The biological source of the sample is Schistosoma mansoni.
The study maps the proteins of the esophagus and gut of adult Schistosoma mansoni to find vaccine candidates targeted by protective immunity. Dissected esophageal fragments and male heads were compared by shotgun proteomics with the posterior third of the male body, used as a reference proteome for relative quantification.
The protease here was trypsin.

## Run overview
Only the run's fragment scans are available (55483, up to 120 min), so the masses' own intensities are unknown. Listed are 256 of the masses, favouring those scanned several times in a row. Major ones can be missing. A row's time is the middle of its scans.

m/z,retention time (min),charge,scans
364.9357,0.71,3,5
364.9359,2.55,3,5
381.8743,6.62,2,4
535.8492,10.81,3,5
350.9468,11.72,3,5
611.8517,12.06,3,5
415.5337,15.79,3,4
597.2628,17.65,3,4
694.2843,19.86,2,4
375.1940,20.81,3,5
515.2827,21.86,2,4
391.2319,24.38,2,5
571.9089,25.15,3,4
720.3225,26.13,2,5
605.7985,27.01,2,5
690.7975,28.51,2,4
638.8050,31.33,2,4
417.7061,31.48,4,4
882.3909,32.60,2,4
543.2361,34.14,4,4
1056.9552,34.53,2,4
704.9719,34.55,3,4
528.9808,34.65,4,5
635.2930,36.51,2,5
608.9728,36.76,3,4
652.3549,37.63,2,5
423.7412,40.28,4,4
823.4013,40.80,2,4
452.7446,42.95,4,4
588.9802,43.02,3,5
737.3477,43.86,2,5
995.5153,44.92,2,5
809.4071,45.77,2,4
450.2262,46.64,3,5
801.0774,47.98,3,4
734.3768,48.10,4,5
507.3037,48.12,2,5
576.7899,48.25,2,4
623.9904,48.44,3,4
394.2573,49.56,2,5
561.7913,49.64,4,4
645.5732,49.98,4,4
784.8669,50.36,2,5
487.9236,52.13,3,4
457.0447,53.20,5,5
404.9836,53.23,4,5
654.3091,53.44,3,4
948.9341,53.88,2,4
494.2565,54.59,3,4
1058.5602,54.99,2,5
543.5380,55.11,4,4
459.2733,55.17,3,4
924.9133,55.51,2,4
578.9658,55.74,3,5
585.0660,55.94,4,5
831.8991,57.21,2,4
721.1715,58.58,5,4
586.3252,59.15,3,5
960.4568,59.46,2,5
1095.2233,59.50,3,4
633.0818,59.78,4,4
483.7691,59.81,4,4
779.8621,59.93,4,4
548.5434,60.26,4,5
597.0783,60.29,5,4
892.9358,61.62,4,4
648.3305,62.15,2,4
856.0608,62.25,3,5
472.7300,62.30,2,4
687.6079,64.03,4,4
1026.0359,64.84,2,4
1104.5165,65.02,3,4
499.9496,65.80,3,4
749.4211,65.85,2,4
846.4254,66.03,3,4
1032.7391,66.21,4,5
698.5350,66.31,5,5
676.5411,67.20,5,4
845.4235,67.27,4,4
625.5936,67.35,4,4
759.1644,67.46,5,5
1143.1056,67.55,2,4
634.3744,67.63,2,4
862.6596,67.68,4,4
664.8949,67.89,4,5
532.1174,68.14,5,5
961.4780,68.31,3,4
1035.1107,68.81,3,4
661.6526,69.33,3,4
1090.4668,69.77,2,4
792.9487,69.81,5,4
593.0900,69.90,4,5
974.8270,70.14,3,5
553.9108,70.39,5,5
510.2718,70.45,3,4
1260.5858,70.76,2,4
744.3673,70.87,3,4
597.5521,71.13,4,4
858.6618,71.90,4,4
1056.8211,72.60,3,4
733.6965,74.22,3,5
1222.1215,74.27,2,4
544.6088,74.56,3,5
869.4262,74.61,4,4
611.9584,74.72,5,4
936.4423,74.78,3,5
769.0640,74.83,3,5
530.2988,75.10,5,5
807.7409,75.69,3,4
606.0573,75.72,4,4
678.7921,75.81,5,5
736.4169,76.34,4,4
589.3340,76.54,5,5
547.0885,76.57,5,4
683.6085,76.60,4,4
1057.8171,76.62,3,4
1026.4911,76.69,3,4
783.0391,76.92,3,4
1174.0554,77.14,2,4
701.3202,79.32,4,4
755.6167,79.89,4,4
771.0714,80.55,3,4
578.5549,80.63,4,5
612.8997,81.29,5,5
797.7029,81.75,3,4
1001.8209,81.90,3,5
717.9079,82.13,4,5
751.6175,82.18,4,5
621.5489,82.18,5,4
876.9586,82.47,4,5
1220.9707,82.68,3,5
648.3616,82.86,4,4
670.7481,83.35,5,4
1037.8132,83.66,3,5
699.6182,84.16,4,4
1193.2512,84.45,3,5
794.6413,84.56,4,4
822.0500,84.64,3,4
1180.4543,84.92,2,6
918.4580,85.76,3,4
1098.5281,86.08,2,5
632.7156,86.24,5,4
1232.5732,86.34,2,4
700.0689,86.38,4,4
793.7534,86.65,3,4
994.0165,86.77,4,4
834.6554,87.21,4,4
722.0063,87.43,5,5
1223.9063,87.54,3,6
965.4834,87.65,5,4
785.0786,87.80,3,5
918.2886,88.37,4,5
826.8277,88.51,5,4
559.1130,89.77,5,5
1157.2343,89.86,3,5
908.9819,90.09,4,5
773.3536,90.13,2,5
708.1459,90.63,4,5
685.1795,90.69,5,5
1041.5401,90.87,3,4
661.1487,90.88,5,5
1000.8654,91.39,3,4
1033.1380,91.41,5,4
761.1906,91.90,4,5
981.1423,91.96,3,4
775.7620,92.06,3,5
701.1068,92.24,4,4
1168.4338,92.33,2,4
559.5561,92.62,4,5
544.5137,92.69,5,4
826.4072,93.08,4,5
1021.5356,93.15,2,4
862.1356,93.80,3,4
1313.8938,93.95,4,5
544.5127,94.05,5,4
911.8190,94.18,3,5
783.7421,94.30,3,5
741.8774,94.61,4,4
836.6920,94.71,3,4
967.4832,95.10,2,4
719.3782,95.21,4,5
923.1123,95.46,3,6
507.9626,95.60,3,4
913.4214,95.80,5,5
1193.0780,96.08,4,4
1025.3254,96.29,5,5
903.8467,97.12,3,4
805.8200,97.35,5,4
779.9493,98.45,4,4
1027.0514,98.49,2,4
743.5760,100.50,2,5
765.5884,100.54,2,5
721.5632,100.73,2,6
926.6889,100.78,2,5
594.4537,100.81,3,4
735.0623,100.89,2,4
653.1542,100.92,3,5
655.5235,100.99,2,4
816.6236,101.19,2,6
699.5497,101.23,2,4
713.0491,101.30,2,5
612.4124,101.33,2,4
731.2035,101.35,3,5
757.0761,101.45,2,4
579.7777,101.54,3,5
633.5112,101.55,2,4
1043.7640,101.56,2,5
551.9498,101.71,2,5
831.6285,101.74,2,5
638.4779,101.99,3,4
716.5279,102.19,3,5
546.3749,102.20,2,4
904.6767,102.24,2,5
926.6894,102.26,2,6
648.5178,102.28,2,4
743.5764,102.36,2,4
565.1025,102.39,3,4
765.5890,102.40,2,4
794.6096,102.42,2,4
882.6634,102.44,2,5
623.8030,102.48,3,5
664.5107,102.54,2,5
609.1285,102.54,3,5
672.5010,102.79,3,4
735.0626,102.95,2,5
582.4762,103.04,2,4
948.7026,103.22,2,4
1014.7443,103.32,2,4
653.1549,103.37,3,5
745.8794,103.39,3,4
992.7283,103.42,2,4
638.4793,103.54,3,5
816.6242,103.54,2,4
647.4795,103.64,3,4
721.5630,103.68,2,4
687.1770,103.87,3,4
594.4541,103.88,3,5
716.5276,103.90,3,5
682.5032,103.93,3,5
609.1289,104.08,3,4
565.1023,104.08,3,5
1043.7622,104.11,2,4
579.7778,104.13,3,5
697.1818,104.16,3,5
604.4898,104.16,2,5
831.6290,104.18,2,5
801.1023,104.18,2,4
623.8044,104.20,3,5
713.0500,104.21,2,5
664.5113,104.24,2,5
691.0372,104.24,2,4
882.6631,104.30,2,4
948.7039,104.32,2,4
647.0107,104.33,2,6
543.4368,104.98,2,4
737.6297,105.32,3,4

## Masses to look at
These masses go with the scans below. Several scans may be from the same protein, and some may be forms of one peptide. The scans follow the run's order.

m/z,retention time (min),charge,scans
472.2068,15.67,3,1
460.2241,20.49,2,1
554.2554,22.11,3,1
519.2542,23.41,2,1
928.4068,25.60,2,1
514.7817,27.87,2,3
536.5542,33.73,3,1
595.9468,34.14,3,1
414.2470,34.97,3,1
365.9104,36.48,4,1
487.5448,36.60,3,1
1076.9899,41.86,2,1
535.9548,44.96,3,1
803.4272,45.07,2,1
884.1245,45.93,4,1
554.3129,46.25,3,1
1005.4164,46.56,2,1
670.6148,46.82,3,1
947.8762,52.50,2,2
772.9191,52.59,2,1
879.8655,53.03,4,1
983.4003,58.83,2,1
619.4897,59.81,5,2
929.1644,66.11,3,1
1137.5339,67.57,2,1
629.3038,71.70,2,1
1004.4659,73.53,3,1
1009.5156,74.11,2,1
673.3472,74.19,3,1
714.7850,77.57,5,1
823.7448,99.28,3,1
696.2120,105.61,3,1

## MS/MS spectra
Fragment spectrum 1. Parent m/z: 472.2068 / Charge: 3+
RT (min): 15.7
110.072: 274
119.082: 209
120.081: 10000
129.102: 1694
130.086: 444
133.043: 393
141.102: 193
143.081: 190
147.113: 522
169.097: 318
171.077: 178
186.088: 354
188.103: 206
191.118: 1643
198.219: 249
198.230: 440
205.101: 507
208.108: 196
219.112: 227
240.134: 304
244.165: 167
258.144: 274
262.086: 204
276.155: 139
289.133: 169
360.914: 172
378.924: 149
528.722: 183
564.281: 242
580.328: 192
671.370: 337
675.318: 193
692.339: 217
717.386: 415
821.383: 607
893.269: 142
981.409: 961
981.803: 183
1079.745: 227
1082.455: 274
Interpreted peaks: 120.081 = F immonium, 129.102 = y1-H2O, 191.118 = a2, 981.409 = y7, 821.383 = y6, 147.113 = y1, 130.086 = y1-NH3, 133.043 = C(cam) immonium, 186.088 = internal-AN, 258.144 = y2-H2O, 1082.455 = y8, 564.281 = y4, 219.112 = b2, 692.339 = y5, 262.086 = internal-TC[+57.0215], 675.318 = y5-NH3, 289.133 = internal-C[+57.0215]K, 276.155 = y2
Possible sequences:
#1 FANTC[+57.0215]EQC[+57.0215]KEK (confidence 0.99)

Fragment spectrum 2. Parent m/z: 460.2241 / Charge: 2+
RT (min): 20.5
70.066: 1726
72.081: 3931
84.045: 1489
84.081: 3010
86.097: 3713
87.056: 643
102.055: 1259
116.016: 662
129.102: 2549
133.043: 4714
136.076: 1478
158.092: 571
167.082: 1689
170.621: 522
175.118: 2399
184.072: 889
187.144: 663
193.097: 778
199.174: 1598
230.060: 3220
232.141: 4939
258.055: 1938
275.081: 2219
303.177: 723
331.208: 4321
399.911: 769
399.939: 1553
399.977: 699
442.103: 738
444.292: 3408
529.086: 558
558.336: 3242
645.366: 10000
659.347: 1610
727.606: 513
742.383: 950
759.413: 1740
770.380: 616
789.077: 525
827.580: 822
Interpreted peaks: 645.366 = y6, 232.141 = y2, 133.043 = a1, 331.208 = y3, 72.081 = V immonium, 86.097 = L/I immonium, 444.292 = y4, 558.336 = y5, 175.118 = y1, 275.081 = b2, 258.055 = b2-NH3, 759.413 = y7, 742.383 = y7-NH3, 87.056 = N immonium, 158.092 = y1-NH3
Possible sequences:
#1 C[+57.0215]NSNLVGR (confidence 0.99)

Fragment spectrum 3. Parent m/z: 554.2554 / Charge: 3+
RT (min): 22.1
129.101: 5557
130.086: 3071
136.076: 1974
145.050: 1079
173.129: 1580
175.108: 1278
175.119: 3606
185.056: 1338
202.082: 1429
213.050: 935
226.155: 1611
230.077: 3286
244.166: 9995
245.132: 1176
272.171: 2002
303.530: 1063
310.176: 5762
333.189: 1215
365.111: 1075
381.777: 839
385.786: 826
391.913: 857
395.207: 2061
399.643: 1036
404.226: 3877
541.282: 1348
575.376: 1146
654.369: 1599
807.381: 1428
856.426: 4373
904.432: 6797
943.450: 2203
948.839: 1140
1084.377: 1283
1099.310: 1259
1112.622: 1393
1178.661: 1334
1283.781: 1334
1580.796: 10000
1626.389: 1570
Interpreted peaks: 856.426 = y8, 404.226 = y4, 175.119 = y1, 230.077 = b2, 943.450 = y9, 654.369 = y6, 202.082 = a2, 541.282 = y5, 333.189 = y3, 213.050 = b2-NH3
Possible sequences:
#1 DNSTVNSSSDLHAGTR (confidence 0.99)

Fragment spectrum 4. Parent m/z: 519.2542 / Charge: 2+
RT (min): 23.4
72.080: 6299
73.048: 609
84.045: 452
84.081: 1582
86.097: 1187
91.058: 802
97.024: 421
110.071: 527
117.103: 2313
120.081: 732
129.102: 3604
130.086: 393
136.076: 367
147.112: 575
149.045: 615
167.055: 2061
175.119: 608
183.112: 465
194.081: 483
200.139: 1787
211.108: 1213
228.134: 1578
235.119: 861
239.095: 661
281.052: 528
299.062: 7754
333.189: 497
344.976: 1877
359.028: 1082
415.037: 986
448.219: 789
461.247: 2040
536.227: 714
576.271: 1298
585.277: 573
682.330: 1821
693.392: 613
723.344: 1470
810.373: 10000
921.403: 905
Interpreted peaks: 810.373 = y7, 72.080 = V immonium, 461.247 = y4, 200.139 = a2, 228.134 = b2, 723.344 = y6, 576.271 = y5, 211.108 = b2-NH3, 921.403 = y8-NH3, 120.081 = F immonium, 175.119 = y1, 333.189 = y3, 84.045 = Q-NH3 immonium
Possible sequences:
#1 VQSFDQASR (confidence 0.99)

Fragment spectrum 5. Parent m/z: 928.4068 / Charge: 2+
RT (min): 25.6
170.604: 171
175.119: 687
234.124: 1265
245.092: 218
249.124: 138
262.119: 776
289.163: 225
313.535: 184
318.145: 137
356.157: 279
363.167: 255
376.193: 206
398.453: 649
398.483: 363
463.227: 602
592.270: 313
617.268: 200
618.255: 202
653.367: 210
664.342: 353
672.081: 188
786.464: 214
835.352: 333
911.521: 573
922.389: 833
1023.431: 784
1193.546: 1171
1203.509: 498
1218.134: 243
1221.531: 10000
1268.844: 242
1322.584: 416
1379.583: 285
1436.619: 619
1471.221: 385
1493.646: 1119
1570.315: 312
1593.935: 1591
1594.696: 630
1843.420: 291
Interpreted peaks: 1221.531 = y11, 234.124 = a2, 1493.646 = y15, 922.389 = y8, 1023.431 = y9, 262.119 = b2, 175.119 = y1, 1594.696 = y16, 1436.619 = y14, 463.227 = y4, 1322.584 = y12, 835.352 = y7, 592.270 = y5, 363.167 = b3, 289.163 = y2, 245.092 = b2-NH3, 376.193 = y3, 618.255 = b7-NH3, 617.268 = b7-H2O, 249.124 = internal-FT
Possible sequences:
#1 NFTGGGTPTTSNEESSNR (confidence 0.99)

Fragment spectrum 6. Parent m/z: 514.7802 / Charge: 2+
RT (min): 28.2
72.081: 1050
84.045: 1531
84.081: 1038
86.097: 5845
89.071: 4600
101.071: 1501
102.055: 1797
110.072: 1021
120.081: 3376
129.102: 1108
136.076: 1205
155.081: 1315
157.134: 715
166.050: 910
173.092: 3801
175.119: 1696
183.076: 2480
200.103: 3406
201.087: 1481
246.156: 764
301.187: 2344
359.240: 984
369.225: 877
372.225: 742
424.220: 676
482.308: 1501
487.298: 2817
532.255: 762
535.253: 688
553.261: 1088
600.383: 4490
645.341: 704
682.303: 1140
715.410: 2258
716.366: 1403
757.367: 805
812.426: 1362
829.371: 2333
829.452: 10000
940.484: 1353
Interpreted peaks: 829.452 = y7, 86.097 = L/I immonium, 600.383 = y5, 200.103 = b2, 487.298 = y4, 183.076 = b2-NH3, 715.410 = y6, 175.119 = y1, 84.045 = Q-NH3 immonium, 101.071 = Q immonium, 812.426 = y7-NH3, 940.484 = y8-NH3, 359.240 = y3, 246.156 = y2
Possible sequences:
#1 AQNDIQLAR (confidence 0.99)
Probably mixed in: IAQAIC[+57.0215]APGK, 2+, precursor 514.78. Ions: 301.187 = y3, 372.225 = y4, 532.255 = y5, 645.341 = y6

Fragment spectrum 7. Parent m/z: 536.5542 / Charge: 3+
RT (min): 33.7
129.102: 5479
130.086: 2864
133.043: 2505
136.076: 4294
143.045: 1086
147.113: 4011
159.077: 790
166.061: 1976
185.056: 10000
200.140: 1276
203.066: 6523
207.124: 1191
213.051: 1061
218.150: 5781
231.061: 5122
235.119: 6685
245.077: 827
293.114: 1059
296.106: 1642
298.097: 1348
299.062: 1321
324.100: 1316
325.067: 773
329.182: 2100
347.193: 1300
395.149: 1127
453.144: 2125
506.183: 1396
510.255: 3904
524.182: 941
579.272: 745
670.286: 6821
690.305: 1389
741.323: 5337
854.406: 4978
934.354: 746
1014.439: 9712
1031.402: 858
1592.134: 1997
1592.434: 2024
Interpreted peaks: 1014.439 = y8, 670.286 = y5, 235.119 = internal-PH, 203.066 = a2, 218.150 = y2, 129.102 = y1-H2O, 741.323 = y6, 231.061 = b2, 854.406 = y7, 136.076 = Y immonium, 147.113 = y1, 510.255 = y4, 130.086 = y1-NH3, 133.043 = C(cam) immonium, 453.144 = internal-C[+57.0215]YE, 329.182 = y3-H2O, 296.106 = internal-C[+57.0215]Y-CO, 298.097 = internal-HC[+57.0215], 324.100 = internal-C[+57.0215]Y, 347.193 = y3, 200.140 = y2-H2O, 207.124 = internal-PH-CO, 395.149 = internal-PHC[+57.0215], 213.051 = b2-H2O, 293.114 = internal-YE, 524.182 = internal-AC[+57.0215]YE, 245.077 = internal-DE, 579.272 = internal-PHC[+57.0215]LA
Possible sequences:
#1 DDEPHC[+57.0215]LAC[+57.0215]YEAK (confidence 0.99)

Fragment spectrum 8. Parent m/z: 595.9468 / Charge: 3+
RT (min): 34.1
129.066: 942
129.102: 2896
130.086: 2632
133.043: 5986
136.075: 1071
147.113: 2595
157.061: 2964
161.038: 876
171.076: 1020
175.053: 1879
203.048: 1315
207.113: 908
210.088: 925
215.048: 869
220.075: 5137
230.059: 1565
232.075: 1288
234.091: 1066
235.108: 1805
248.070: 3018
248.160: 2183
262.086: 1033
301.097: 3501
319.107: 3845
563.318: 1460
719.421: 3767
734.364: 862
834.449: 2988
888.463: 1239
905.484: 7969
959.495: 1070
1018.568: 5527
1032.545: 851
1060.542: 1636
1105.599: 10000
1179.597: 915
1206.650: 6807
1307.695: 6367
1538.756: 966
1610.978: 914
Interpreted peaks: 1105.599 = y10, 905.484 = y8, 1206.650 = y11, 1307.695 = y12, 133.043 = a1, 1018.568 = y9, 220.075 = a2, 319.107 = b3, 719.421 = y6, 301.097 = b3-H2O, 248.070 = b2, 834.449 = y7, 129.102 = y1-H2O, 130.086 = y1-NH3, 147.113 = y1, 248.160 = y2, 230.059 = b2-H2O, 563.318 = y5, 232.075 = internal-AC[+57.0215], 888.463 = y8-NH3, 234.091 = internal-C[+57.0215]T-CO, 262.086 = internal-C[+57.0215]T, 1538.756 = y14, 734.364 = y13^2
Possible sequences:
#1 C[+57.0215]SAC[+57.0215]TTSLADRPFATK (confidence 0.99)

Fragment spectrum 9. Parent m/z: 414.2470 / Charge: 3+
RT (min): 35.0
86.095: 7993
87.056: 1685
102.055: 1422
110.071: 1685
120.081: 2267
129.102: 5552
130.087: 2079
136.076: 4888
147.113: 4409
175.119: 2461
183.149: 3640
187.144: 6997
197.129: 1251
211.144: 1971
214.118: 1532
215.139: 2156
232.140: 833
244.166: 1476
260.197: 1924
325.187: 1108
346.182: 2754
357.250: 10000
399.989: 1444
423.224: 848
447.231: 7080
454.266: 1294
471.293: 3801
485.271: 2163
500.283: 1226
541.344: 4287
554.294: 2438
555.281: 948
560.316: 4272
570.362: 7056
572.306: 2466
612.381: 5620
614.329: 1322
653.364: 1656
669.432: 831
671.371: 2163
Interpreted peaks: 357.250 = y3, 86.095 = L/I immonium, 570.362 = y5, 129.102 = y1-H2O, 147.113 = y1, 471.293 = y4, 183.149 = internal-PL-CO, 572.306 = b5, 554.294 = b5-H2O, 485.271 = b4, 671.371 = b6, 130.087 = y1-NH3, 211.144 = internal-PL, 260.197 = y2, 87.056 = N immonium, 653.364 = b6-H2O, 214.118 = internal-VN, 102.055 = E immonium, 454.266 = y4-NH3, 500.283 = y9^2, 325.187 = internal-NPL, 555.281 = b5-NH3, 669.432 = y6
Possible sequences:
#1 KLNESVVNPLK (confidence 0.99)

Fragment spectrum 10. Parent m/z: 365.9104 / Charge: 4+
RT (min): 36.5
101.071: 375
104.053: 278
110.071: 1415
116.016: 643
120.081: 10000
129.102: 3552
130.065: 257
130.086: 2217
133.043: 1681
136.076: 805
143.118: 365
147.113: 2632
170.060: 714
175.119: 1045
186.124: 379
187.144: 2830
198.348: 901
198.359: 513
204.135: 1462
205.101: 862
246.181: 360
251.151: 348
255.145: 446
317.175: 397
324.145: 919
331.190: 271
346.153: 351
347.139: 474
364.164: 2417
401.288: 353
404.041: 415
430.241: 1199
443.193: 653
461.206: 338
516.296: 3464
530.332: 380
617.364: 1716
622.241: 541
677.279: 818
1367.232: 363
Interpreted peaks: 120.081 = F immonium, 129.102 = y1-H2O, 147.113 = y1, 364.164 = y3, 130.086 = y1-NH3, 133.043 = C(cam) immonium, 204.135 = y2, 110.071 = H immonium, 324.145 = b2, 677.279 = b5, 443.193 = b3-H2O, 347.139 = y3-NH3, 186.124 = y2-H2O, 346.153 = y3-H2O, 461.206 = b3
Possible sequences:
#1 HWHSEC[+57.0215]FLC[+57.0215]GK (confidence 0.99)

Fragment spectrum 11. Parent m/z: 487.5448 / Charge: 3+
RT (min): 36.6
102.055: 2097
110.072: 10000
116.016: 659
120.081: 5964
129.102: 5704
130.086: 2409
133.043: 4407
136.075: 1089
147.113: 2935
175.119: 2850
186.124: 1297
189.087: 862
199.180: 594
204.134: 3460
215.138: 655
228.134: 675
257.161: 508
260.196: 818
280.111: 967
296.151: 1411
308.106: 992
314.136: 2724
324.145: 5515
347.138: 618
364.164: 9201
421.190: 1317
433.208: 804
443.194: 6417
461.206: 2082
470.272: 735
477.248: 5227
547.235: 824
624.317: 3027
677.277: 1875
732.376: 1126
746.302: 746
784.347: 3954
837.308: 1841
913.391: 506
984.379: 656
The same neutral mass as scan 10, in a different charge state and at about the same time. Shared peaks include that scan's b2, b3, b5, y1, y2 and y3.
Interpreted peaks: 110.072 = H immonium, 364.164 = y3, 443.194 = b3-H2O, 120.081 = F immonium, 129.102 = y1-H2O, 324.145 = b2, 477.248 = y4, 133.043 = C(cam) immonium, 784.347 = y6, 204.134 = y2, 624.317 = y5, 147.113 = y1, 130.086 = y1-NH3, 102.055 = E immonium, 461.206 = b3, 677.277 = b5, 837.308 = b6, 296.151 = a2, 421.190 = internal-C[+57.0215]FL, 186.124 = y2-H2O, 308.106 = internal-C[+57.0215]F, 280.111 = internal-C[+57.0215]F-CO, 433.208 = a3, 984.379 = b7, 347.138 = y3-NH3, 913.391 = y7
Possible sequences:
#1 HWHSEC[+57.0215]FLC[+57.0215]GK (confidence 0.99)

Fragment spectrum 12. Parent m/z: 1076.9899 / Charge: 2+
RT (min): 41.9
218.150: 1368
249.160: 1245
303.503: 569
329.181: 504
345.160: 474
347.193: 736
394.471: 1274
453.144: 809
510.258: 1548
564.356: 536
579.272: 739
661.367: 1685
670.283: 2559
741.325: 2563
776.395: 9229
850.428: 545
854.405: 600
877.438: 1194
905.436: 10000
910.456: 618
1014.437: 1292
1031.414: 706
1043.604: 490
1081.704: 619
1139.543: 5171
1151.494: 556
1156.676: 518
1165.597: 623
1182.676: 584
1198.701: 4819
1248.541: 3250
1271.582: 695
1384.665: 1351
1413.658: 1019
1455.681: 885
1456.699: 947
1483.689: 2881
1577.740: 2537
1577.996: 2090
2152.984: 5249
Relative to scan 7, this peptide measures about 545.32 Da heavier. Recurring here: that scan's y2, y3, y4, y5, y6, y7 and y8. Moved by the same mass: that scan's b2 to 776.395 (b6 here).
Interpreted peaks: 905.436 = b7, 776.395 = b6, 2152.984 = precursor, 1139.543 = b9, 1248.541 = y10, 1483.689 = b12, 741.325 = y6, 670.283 = y5, 661.367 = b5, 510.258 = y4, 218.150 = y2, 1014.437 = y8, 249.160 = a2, 877.438 = a7, 453.144 = internal-C[+57.0215]YE, 579.272 = internal-PHC[+57.0215]LA, 347.193 = y3, 854.405 = y7, 1151.494 = y9, 329.181 = y3-H2O, 345.160 = internal-C[+57.0215]LA
Possible sequences:
#1 YILRDDEPHC[+57.0215]LAC[+57.0215]YEAK (confidence 0.99)

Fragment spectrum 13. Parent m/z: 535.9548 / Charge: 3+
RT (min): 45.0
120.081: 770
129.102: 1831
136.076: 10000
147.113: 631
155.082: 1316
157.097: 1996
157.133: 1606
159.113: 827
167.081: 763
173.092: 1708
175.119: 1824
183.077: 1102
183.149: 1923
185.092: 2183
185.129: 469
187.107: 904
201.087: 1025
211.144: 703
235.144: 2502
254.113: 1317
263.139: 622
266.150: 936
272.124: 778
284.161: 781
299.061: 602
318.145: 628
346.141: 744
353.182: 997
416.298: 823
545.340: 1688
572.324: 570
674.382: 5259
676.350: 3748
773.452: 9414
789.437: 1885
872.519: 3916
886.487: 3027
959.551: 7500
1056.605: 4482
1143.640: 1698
Interpreted peaks: 136.076 = Y immonium, 773.452 = y6, 959.551 = y8, 674.382 = y5, 1056.605 = y9, 872.519 = y7, 235.144 = internal-YV-CO, 185.092 = internal-SP, 157.097 = internal-SP-CO, 175.119 = y1, 173.092 = a2, 1143.640 = y10, 545.340 = y4, 254.113 = internal-SPS-H2O, 183.077 = b2-H2O, 201.087 = b2, 266.150 = internal-VSP-H2O, 187.107 = internal-VS, 159.113 = internal-VS-CO, 416.298 = y3, 284.161 = internal-VSP, 272.124 = internal-SPS, 167.081 = internal-SP-H2O, 346.141 = b3-H2O, 263.139 = internal-YV, 572.324 = y10^2
Possible sequences:
#1 EAYVSPSVVEELKR (confidence 0.99)

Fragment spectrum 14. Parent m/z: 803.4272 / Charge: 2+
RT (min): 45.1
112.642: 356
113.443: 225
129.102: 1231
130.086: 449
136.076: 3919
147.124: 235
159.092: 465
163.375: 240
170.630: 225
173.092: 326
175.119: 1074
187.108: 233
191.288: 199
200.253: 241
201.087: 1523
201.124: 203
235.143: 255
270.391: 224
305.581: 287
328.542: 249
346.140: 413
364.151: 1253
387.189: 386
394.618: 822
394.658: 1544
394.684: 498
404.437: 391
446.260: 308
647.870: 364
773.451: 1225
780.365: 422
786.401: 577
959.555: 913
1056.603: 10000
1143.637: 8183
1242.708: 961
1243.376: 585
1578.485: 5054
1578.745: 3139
The same neutral mass as scan 13, at another charge and at about the same time. Shared peaks include that scan's b2, y1, y6, y8, y9 and y10.
Interpreted peaks: 1056.603 = y9, 1143.637 = y10, 136.076 = Y immonium, 201.087 = b2, 364.151 = b3, 773.451 = y6, 175.119 = y1, 1242.708 = y11, 959.555 = y8, 346.140 = b3-H2O, 173.092 = a2, 187.108 = internal-VS
Possible sequences:
#1 EAYVSPSVVEELKR (confidence 0.99)

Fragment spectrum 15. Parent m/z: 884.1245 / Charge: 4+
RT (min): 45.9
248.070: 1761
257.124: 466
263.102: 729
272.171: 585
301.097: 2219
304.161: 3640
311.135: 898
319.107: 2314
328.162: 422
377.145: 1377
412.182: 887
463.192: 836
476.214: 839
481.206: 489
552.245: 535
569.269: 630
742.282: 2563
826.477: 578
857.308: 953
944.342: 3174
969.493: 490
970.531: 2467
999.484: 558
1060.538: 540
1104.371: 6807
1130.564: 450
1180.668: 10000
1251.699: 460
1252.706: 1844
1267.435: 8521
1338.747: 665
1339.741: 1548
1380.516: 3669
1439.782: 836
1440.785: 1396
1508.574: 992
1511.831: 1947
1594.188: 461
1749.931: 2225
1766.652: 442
Interpreted peaks: 1267.435 = y9, 1104.371 = y8, 1380.516 = y10, 304.161 = y2, 944.342 = y7, 742.282 = y5, 319.107 = b3, 301.097 = b3-H2O, 248.070 = b2, 1508.574 = y11, 857.308 = y6, 1766.652 = y13
Possible sequences:
#1 C[+57.0215]SAC[+57.0215]TTSLADRPFATKEEQLYC[+57.0215]SDC[+57.0215]YDER (confidence 0.90)
Probably mixed in: QQATSAPISGPEAAALVR, 2+, precursor 883.98. Ions: 257.124 = b2, 328.162 = b3, 826.477 = y8, 970.531 = y10, 1180.668 = y12, 1251.699 = y13, 1439.782 = y15

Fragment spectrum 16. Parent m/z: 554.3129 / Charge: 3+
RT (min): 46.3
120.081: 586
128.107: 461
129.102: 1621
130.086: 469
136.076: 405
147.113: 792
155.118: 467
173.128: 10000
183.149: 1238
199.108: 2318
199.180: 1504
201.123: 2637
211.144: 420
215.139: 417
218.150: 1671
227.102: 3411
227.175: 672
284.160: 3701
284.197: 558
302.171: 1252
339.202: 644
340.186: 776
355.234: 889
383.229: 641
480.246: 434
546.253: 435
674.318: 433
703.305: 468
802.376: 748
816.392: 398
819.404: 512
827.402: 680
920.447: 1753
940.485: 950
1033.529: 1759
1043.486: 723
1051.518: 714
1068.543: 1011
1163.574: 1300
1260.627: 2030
Interpreted peaks: 129.102 = y1-H2O, 199.180 = a2, 1068.543 = y9, 940.485 = y8, 147.113 = y1, 1051.518 = y9-NH3, 827.402 = y7, 227.175 = b2, 284.197 = b3, 130.086 = y1-NH3
Possible sequences:
#1 LLGVPIQIQQSHAEK (confidence 0.90)

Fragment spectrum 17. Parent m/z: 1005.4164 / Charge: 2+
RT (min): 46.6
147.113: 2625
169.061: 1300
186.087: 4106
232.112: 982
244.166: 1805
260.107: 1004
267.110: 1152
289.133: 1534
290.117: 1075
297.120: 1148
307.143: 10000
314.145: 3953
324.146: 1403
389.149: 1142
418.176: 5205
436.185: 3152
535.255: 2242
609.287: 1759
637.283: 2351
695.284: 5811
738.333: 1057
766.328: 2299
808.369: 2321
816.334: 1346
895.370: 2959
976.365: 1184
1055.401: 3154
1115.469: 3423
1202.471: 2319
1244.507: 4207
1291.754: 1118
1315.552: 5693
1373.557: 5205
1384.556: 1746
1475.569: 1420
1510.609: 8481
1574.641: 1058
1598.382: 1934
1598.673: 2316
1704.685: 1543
Interpreted peaks: 307.143 = y2, 1510.609 = y11, 695.284 = y5, 1315.552 = b10, 418.176 = y3-H2O, 1373.557 = y10, 1244.507 = y9, 186.087 = b2, 314.145 = b3, 1115.469 = y8, 1055.401 = b8, 436.185 = y3, 895.370 = b7, 147.113 = y1, 637.283 = b5, 808.369 = y6, 1202.471 = b9, 766.328 = b6, 535.255 = y4, 609.287 = a5, 289.133 = y2-H2O, 1475.569 = b11, 324.146 = internal-WH, 169.061 = b2-NH3, 267.110 = internal-HE, 297.120 = b3-NH3, 389.149 = internal-C[+57.0215]VE, 290.117 = y2-NH3, 1574.641 = b12, 738.333 = a6, 260.107 = internal-C[+57.0215]V, 232.112 = internal-C[+57.0215]V-CO
Possible sequences:
#1 GQQWHEEC[+57.0215]FLC[+57.0215]VEC[+57.0215]K (confidence 0.99)

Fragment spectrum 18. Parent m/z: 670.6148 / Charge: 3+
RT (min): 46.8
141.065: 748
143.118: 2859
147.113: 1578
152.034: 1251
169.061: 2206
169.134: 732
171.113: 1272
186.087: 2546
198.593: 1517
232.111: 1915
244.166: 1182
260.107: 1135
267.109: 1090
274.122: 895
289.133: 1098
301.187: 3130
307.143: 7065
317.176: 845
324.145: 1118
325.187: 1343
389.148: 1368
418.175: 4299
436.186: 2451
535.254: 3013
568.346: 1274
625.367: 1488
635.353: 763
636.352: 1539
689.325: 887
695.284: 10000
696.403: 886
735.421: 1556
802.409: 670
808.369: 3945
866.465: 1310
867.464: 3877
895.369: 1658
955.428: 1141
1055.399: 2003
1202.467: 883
The same neutral mass as scan 17, at another charge and at about the same time. Recurring here: scan 17's b8, b9, y1, y2, y3, y4, y5 and y6.
Interpreted peaks: 695.284 = y5, 307.143 = y2, 418.175 = y3-H2O, 808.369 = y6, 535.254 = y4, 186.087 = b2, 436.186 = y3, 169.061 = b2-NH3, 1055.399 = b8, 232.111 = internal-C[+57.0215]V-CO, 895.369 = b7, 147.113 = y1, 389.148 = internal-C[+57.0215]VE, 260.107 = internal-C[+57.0215]V, 324.145 = internal-WH, 289.133 = y2-H2O, 267.109 = internal-HE, 274.122 = internal-LC[+57.0215], 1202.467 = b9
Possible sequences:
#1 GQQWHEEC[+57.0215]FLC[+57.0215]VEC[+57.0215]K (confidence 0.99)

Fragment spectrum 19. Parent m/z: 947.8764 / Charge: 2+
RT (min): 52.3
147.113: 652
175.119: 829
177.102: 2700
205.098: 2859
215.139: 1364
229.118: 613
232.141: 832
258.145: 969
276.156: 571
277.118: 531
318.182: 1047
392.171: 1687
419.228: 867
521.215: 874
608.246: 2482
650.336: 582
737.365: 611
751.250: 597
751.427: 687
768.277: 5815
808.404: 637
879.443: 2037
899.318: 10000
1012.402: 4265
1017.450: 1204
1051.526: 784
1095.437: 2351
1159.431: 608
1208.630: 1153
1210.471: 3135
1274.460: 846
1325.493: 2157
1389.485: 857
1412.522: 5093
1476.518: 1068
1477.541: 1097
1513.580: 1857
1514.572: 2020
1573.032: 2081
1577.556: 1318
Interpreted peaks: 899.318 = y7, 768.277 = y6, 1412.522 = y12-CH4SO, 1012.402 = y8, 1210.471 = y10-CH4SO, 205.098 = b2, 177.102 = a2, 608.246 = y5, 1095.437 = y9-CH4SO, 1325.493 = y11-CH4SO, 1514.572 = y13-CH4SO M+1, 1513.580 = y13-CH4SO, 392.171 = y3, 215.139 = internal-LT, 1577.556 = y13, 1476.518 = y12, 318.182 = b3, 521.215 = y4, 419.228 = b4, 1389.485 = y11, 1274.460 = y10, 232.141 = y2, 175.119 = y1, 1159.431 = y9, 751.250 = y6-NH3
Possible sequences:
#1 GFLTSDDM[+15.9949]IMC[+57.0215]SEC[+57.0215]GR (confidence 0.99)

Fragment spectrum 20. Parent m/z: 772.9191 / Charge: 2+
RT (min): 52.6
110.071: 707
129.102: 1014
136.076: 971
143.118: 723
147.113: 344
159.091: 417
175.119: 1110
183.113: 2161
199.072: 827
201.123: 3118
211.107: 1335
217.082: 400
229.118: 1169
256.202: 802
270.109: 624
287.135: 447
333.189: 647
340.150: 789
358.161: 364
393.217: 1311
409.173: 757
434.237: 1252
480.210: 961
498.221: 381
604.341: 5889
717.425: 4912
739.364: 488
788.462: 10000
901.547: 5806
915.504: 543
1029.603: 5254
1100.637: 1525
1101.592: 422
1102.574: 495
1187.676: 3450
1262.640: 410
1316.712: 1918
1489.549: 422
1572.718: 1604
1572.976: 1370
Interpreted peaks: 788.462 = y8, 604.341 = y6, 901.547 = y9, 1029.603 = y10, 717.425 = y7, 1187.676 = y12, 201.123 = a2, 1316.712 = y13, 1100.637 = y11, 211.107 = b2-H2O, 434.237 = y4, 229.118 = b2, 175.119 = y1, 199.072 = internal-ES-H2O, 340.150 = b3-H2O, 333.189 = y3, 739.364 = b7-H2O, 287.135 = internal-SAQ, 217.082 = internal-ES, 498.221 = b5-H2O, 358.161 = b3
Possible sequences:
#1 EVESAQLALGLTGTR (confidence 0.99)

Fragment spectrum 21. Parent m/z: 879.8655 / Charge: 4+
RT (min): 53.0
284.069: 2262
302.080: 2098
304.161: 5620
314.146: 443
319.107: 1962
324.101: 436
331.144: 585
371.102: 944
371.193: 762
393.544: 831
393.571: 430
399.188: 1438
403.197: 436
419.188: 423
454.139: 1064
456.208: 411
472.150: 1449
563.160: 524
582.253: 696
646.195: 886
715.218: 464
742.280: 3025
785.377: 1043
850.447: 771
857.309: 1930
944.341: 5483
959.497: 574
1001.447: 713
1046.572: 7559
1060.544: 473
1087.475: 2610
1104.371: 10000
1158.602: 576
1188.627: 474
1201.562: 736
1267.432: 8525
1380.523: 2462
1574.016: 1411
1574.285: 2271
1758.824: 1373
Interpreted peaks: 1104.371 = y8, 1267.432 = y9, 304.161 = y2, 944.341 = y7, 742.280 = y5, 1380.523 = y10, 284.069 = b3-H2O, 302.080 = b3, 319.107 = internal-SAC[+57.0215], 857.309 = y6, 646.195 = b6-H2O, 371.193 = internal-EQL, 582.253 = y4, 563.160 = b5, 324.101 = internal-YC[+57.0215], 419.188 = y3
Possible sequences:
#1 C[+39.9949]SAC[+57.0215]TTSLADRPFATKEEQLYC[+57.0215]SDC[+57.0215]YDER (confidence 0.40)

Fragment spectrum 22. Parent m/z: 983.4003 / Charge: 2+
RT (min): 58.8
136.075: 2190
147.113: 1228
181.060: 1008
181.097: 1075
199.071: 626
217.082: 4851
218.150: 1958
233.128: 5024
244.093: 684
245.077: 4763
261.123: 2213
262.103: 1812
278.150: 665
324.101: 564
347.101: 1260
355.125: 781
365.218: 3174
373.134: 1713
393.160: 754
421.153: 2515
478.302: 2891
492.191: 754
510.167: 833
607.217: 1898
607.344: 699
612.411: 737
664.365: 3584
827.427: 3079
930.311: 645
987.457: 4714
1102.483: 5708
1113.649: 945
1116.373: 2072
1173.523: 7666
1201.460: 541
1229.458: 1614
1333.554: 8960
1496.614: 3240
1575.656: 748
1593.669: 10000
Interpreted peaks: 1593.669 = y13, 1333.554 = y11, 1173.523 = y10, 1102.483 = y9, 233.128 = internal-PY-CO, 217.082 = a2, 245.077 = b2, 987.457 = y8, 664.365 = y6, 1496.614 = y12, 365.218 = y3, 827.427 = y7, 478.302 = y4, 421.153 = internal-PYC[+57.0215], 261.123 = internal-PY, 136.075 = Y immonium, 218.150 = y2, 607.217 = internal-PYC[+57.0215]AD, 373.134 = b3, 347.101 = internal-C[+57.0215]AD, 147.113 = y1, 510.167 = internal-YC[+57.0215]AD, 355.125 = b3-H2O, 492.191 = internal-PYC[+57.0215]A, 1575.656 = y13-H2O, 607.344 = y5, 324.101 = internal-YC[+57.0215]
Possible sequences:
#1 DEQPYC[+57.0215]ADC[+57.0215]YGELFAK (confidence 0.99)

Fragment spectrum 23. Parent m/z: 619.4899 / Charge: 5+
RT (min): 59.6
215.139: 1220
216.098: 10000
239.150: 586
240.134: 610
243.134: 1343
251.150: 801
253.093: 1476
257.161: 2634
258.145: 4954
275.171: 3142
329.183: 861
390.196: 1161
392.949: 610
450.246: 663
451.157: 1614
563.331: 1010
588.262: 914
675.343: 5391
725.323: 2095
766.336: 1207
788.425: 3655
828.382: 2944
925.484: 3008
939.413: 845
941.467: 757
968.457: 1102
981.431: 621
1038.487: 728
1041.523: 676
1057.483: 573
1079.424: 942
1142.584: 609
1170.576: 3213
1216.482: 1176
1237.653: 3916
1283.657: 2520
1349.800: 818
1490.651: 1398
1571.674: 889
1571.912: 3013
Interpreted peaks: none made
Possible sequences: no peptide assigned

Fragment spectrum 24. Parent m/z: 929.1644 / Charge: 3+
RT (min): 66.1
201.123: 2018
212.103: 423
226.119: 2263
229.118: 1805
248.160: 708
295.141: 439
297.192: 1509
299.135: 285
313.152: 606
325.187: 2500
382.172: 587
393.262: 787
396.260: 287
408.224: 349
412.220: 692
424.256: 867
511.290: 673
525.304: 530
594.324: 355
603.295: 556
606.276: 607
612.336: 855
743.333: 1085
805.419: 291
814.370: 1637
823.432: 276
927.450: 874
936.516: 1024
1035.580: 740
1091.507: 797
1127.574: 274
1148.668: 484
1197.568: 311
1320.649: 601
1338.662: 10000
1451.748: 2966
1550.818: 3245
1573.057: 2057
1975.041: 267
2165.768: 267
Interpreted peaks: 1338.662 = y12, 1550.818 = y14, 1451.748 = y13, 325.187 = internal-LPN, 226.119 = internal-APG, 201.123 = a2, 229.118 = b2, 814.370 = y7, 743.333 = y6, 927.450 = y8, 424.256 = internal-VLPN, 248.160 = y2, 412.220 = internal-LPNS, 511.290 = internal-PGAVVS, 606.276 = y5, 313.152 = internal-PNT, 1320.649 = y12-H2O, 525.304 = internal-PNTIV, 295.141 = internal-PNT-H2O, 212.103 = internal-PN, 299.135 = internal-SPN, 1127.574 = y10
Possible sequences:
#1 DLAPGAVVSPNTIVLPNSLLAHDQDTK (confidence 0.90)

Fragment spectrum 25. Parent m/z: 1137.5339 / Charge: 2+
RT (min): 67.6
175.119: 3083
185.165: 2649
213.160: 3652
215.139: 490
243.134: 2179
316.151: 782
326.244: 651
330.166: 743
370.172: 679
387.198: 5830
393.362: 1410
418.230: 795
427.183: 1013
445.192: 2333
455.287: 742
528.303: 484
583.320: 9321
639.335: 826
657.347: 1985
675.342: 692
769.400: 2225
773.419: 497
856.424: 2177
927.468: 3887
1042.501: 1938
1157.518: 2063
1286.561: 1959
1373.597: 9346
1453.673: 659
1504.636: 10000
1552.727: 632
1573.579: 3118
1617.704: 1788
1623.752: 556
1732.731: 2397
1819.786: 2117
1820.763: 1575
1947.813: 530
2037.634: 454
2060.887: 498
Interpreted peaks: 1504.636 = y13, 1373.597 = y12, 583.320 = y5, 387.198 = y3, 927.468 = y8, 213.160 = b2, 175.119 = y1, 185.165 = a2, 445.192 = internal-LESD, 769.400 = y6, 243.134 = internal-LE, 856.424 = y7, 1819.786 = y16, 1157.518 = y10, 657.347 = b6, 1286.561 = y11, 1042.501 = y9, 639.335 = b6-H2O, 316.151 = internal-SDI, 330.166 = internal-LES, 455.287 = b4, 370.172 = y3-NH3, 326.244 = b3, 215.139 = internal-LE-CO
Possible sequences:
#1 IVLESDIMSEDDASWPVPDR (confidence 0.99)

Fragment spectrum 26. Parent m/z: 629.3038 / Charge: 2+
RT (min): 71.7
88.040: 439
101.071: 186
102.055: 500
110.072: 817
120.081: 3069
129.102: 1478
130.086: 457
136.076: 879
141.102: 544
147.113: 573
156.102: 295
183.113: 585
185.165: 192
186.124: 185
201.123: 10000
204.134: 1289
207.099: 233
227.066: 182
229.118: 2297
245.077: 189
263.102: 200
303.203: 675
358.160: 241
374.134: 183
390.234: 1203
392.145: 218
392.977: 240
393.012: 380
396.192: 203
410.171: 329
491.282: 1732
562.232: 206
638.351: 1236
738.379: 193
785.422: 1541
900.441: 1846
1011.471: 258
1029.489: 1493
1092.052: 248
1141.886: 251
Interpreted peaks: 201.123 = a2, 120.081 = F immonium, 229.118 = b2, 900.441 = y8, 491.282 = y5, 785.422 = y7, 1029.489 = y9, 129.102 = y1-H2O, 204.134 = y2, 638.351 = y6, 390.234 = y4, 303.203 = y3, 147.113 = y1, 102.055 = E immonium, 130.086 = y1-NH3, 88.040 = a1, 410.171 = internal-DFF, 1011.471 = y9-H2O, 358.160 = b3, 392.145 = internal-EDF, 396.192 = internal-FFT, 263.102 = internal-DF, 245.077 = internal-ED, 186.124 = y2-H2O, 374.134 = internal-EDF-H2O, 227.066 = internal-ED-H2O
Possible sequences:
#1 DLEDFFTSVGK (confidence 0.99)

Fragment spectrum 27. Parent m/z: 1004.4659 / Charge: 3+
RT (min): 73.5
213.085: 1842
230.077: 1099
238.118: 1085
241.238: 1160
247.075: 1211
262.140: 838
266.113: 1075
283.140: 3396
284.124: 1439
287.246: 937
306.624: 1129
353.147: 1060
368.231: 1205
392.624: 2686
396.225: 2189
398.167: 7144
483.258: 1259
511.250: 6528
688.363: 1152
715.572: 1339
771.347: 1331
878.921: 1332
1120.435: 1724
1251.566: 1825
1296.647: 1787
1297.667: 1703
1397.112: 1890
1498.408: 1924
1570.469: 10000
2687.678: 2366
Interpreted peaks: none made
Possible sequences: unidentified

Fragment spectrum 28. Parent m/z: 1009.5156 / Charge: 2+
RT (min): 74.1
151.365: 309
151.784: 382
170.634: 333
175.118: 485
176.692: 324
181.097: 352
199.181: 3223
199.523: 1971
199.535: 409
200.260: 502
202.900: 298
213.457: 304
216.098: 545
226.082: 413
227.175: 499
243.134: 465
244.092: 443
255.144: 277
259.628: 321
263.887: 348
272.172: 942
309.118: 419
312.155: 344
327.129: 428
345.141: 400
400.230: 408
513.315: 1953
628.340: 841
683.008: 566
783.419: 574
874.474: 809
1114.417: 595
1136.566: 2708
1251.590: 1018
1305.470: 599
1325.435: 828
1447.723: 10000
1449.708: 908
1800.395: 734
Interpreted peaks: 1447.723 = y12, 199.181 = a2, 1136.566 = y9, 513.315 = y4, 1251.590 = y10, 272.172 = y2, 628.340 = y5, 874.474 = y7, 216.098 = internal-NT, 227.175 = b2, 175.118 = y1, 243.134 = internal-IE, 244.092 = internal-EN, 327.129 = internal-ENT-H2O, 226.082 = internal-EN-H2O, 400.230 = y3, 345.141 = internal-ENT, 312.155 = internal-PVD, 255.144 = y2-NH3
Possible sequences:
#1 LIENTPVDDFFVDIQPR (confidence 0.99)

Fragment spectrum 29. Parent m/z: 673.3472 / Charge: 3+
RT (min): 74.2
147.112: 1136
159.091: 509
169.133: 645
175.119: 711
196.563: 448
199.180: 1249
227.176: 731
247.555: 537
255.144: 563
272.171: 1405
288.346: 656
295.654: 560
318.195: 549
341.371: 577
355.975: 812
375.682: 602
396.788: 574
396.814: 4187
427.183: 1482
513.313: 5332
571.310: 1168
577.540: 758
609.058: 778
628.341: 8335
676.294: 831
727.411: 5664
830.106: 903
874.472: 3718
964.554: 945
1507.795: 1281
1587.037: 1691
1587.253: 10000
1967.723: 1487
Same neutral mass as scan 28, at another charge and at about the same time. The peaks in common include scan 28's b2, y1, y2, y4, y5 and y7.
Interpreted peaks: 628.341 = y5, 727.411 = y6, 513.313 = y4, 874.472 = y7, 427.183 = internal-PVDD, 272.171 = y2, 199.180 = a2, 571.310 = b5, 227.176 = b2, 175.119 = y1, 255.144 = y2-NH3
Possible sequences:
#1 LIENTPVDDFFVDIQPR (confidence 0.99)

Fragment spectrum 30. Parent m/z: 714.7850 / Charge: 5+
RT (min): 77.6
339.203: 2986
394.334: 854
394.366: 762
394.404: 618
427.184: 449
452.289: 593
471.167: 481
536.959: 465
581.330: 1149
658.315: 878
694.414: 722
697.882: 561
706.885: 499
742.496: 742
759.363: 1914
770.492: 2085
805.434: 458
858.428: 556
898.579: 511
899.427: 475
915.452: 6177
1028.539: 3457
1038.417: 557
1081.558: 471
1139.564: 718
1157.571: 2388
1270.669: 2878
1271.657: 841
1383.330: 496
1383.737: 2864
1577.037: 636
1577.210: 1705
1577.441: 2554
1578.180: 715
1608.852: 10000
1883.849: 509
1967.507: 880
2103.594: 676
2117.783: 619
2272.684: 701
Interpreted peaks: 1608.852 = y15, 915.452 = y9, 1028.539 = y10, 339.203 = internal-PQI, 1270.669 = y12, 1383.737 = y13, 1157.571 = y11, 759.363 = y7, 581.330 = internal-PQILE, 658.315 = y6, 694.414 = internal-PQILEI, 1139.564 = y11-H2O, 452.289 = internal-PQIL, 697.882 = b13-H2O^2, 858.428 = y8, 706.885 = b13^2, 1081.558 = b10-H2O, 536.959 = y15^3, 427.184 = internal-PDVD
Possible sequences:
#1 KKPDVDELSSVLTYSSIVPQILEIGVTHEASSK (confidence 0.90)

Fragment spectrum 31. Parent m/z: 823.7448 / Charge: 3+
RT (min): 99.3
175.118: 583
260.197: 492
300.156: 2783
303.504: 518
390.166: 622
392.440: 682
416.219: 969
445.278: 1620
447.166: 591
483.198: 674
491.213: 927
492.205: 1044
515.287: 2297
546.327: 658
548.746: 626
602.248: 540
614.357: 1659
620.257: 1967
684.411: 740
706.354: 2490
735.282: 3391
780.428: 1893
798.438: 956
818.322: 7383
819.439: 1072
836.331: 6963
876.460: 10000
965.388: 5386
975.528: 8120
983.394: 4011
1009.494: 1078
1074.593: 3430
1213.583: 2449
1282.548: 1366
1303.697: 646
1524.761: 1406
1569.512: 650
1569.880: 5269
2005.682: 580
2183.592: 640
Interpreted peaks: none made
Possible sequences: unassigned

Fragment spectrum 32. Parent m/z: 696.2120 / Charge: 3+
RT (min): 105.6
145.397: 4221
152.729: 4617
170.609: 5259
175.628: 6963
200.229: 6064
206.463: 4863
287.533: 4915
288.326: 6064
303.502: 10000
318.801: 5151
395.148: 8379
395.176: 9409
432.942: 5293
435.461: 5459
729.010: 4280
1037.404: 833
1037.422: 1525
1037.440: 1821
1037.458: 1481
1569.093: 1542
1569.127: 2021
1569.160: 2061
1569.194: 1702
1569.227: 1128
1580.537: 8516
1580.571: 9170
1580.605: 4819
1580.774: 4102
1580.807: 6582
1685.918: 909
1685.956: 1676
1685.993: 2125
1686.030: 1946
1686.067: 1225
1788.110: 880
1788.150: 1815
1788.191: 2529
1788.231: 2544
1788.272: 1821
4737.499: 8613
Interpreted peaks: none made
Possible sequences: no peptide assigned

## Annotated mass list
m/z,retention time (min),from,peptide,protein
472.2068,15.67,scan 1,FANTC[+57.0215]EQC[+57.0215]KEK,LIMPETin (B1AAM6)
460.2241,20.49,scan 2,C[+57.0215]NSNLVGR,LIMPETin (B1AAM6)
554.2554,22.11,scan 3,DNSTVNSSSDLHAGTR,Formin binding protein and related proteins (A0A3Q0KHD4)
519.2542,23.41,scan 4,VQSFDQASR,Formin binding protein and related proteins (A0A3Q0KHD4)
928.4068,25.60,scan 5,NFTGGGTPTTSNEESSNR,non-specific serine/threonine protein kinase (A0A3Q0KCJ4)
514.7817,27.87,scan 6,AQNDIQLAR,Formin binding protein and related proteins (A0A3Q0KHD4)
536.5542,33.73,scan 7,DDEPHC[+57.0215]LAC[+57.0215]YEAK,LIMPETin (B1AAM6)
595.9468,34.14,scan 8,C[+57.0215]SAC[+57.0215]TTSLADRPFATK,LIMPETin (B1AAM6)
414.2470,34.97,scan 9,KLNESVVNPLK,Formin binding protein and related proteins (A0A3Q0KHD4)
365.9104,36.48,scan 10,HWHSEC[+57.0215]FLC[+57.0215]GK,LIMPETin (B1AAM6)
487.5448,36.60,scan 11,HWHSEC[+57.0215]FLC[+57.0215]GK,LIMPETin (B1AAM6)
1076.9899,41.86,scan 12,YILRDDEPHC[+57.0215]LAC[+57.0215]YEAK,LIMPETin (B1AAM6)
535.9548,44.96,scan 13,EAYVSPSVVEELKR,Mago nashi protein homolog (C4QPK6)
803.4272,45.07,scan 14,EAYVSPSVVEELKR,Mago nashi protein homolog (C4QPK6)
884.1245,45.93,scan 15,C[+57.0215]SAC[+57.0215]TTSLADRPFATKEEQLYC[+57.0215]SDC[+57.0215]YDER,LIMPETin (B1AAM6)
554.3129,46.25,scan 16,LLGVPIQIQQSHAEK,Putative splicing factor (G4VNH9)
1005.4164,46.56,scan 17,GQQWHEEC[+57.0215]FLC[+57.0215]VEC[+57.0215]K,LIMPETin (B1AAM6)
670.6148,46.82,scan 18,GQQWHEEC[+57.0215]FLC[+57.0215]VEC[+57.0215]K,LIMPETin (B1AAM6)
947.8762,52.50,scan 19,GFLTSDDM[+15.9949]IMC[+57.0215]SEC[+57.0215]GR,LIMPETin (B1AAM6)
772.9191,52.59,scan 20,EVESAQLALGLTGTR,Putative splicing factor (G4VNH9)
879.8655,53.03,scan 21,C[+39.9949]SAC[+57.0215]TTSLADRPFATKEEQLYC[+57.0215]SDC[+57.0215]YDER (only a guess),"LIMPETin (B1AAM6), if the peptide is right"
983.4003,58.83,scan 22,DEQPYC[+57.0215]ADC[+57.0215]YGELFAK,LIMPETin (B1AAM6)
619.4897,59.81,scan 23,unknown,-
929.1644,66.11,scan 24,DLAPGAVVSPNTIVLPNSLLAHDQDTK,non-specific serine/threonine protein kinase (A0A3Q0KCJ4)
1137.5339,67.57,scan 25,IVLESDIMSEDDASWPVPDR,Mago nashi protein homolog (C4QPK6)
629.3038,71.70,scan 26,DLEDFFTSVGK,Putative splicing factor (G4VNH9)
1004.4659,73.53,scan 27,unknown,-
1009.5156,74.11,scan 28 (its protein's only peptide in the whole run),LIENTPVDDFFVDIQPR,Putative steroidogenic acute regulatory protein (A0A3Q0KMQ6) (rests on one peptide)
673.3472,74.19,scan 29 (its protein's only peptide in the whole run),LIENTPVDDFFVDIQPR,Putative steroidogenic acute regulatory protein (A0A3Q0KMQ6) (rests on one peptide)
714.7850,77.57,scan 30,KKPDVDELSSVLTYSSIVPQILEIGVTHEASSK,Formin binding protein and related proteins (A0A3Q0KHD4)
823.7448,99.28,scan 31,unknown,-
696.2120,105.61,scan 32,unknown,-

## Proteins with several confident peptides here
- Scans 1, 2, 7, 8, 10, 11, 12, 15, 17, 18, 19 and 22: 10 peptides of LIMPETin (B1AAM6). These scans cover residues 298-325, 347-375, 398-412, 483-498 and 522-556 of its 556 residues. Scan 21 may belong here too.
- Scans 3, 4, 6, 9 and 30: 5 peptides of Formin binding protein and related proteins (A0A3Q0KHD4). These scans cover residues 60-103, 158-166, 180-188 and 502-517 of its 580 residues.
- Scans 5 and 24: 2 peptides of non-specific serine/threonine protein kinase (A0A3Q0KCJ4). These scans cover residues 410-436 and 530-547 of its 1024 residues.
- Scans 13, 14 and 25: 2 peptides of Mago nashi protein homolog (C4QPK6). These scans cover residues 49-82 of its 146 residues.
- Scans 16, 20 and 26: 3 peptides of Putative splicing factor (G4VNH9). These scans cover residues 119-129 and 154-183 of its 463 residues.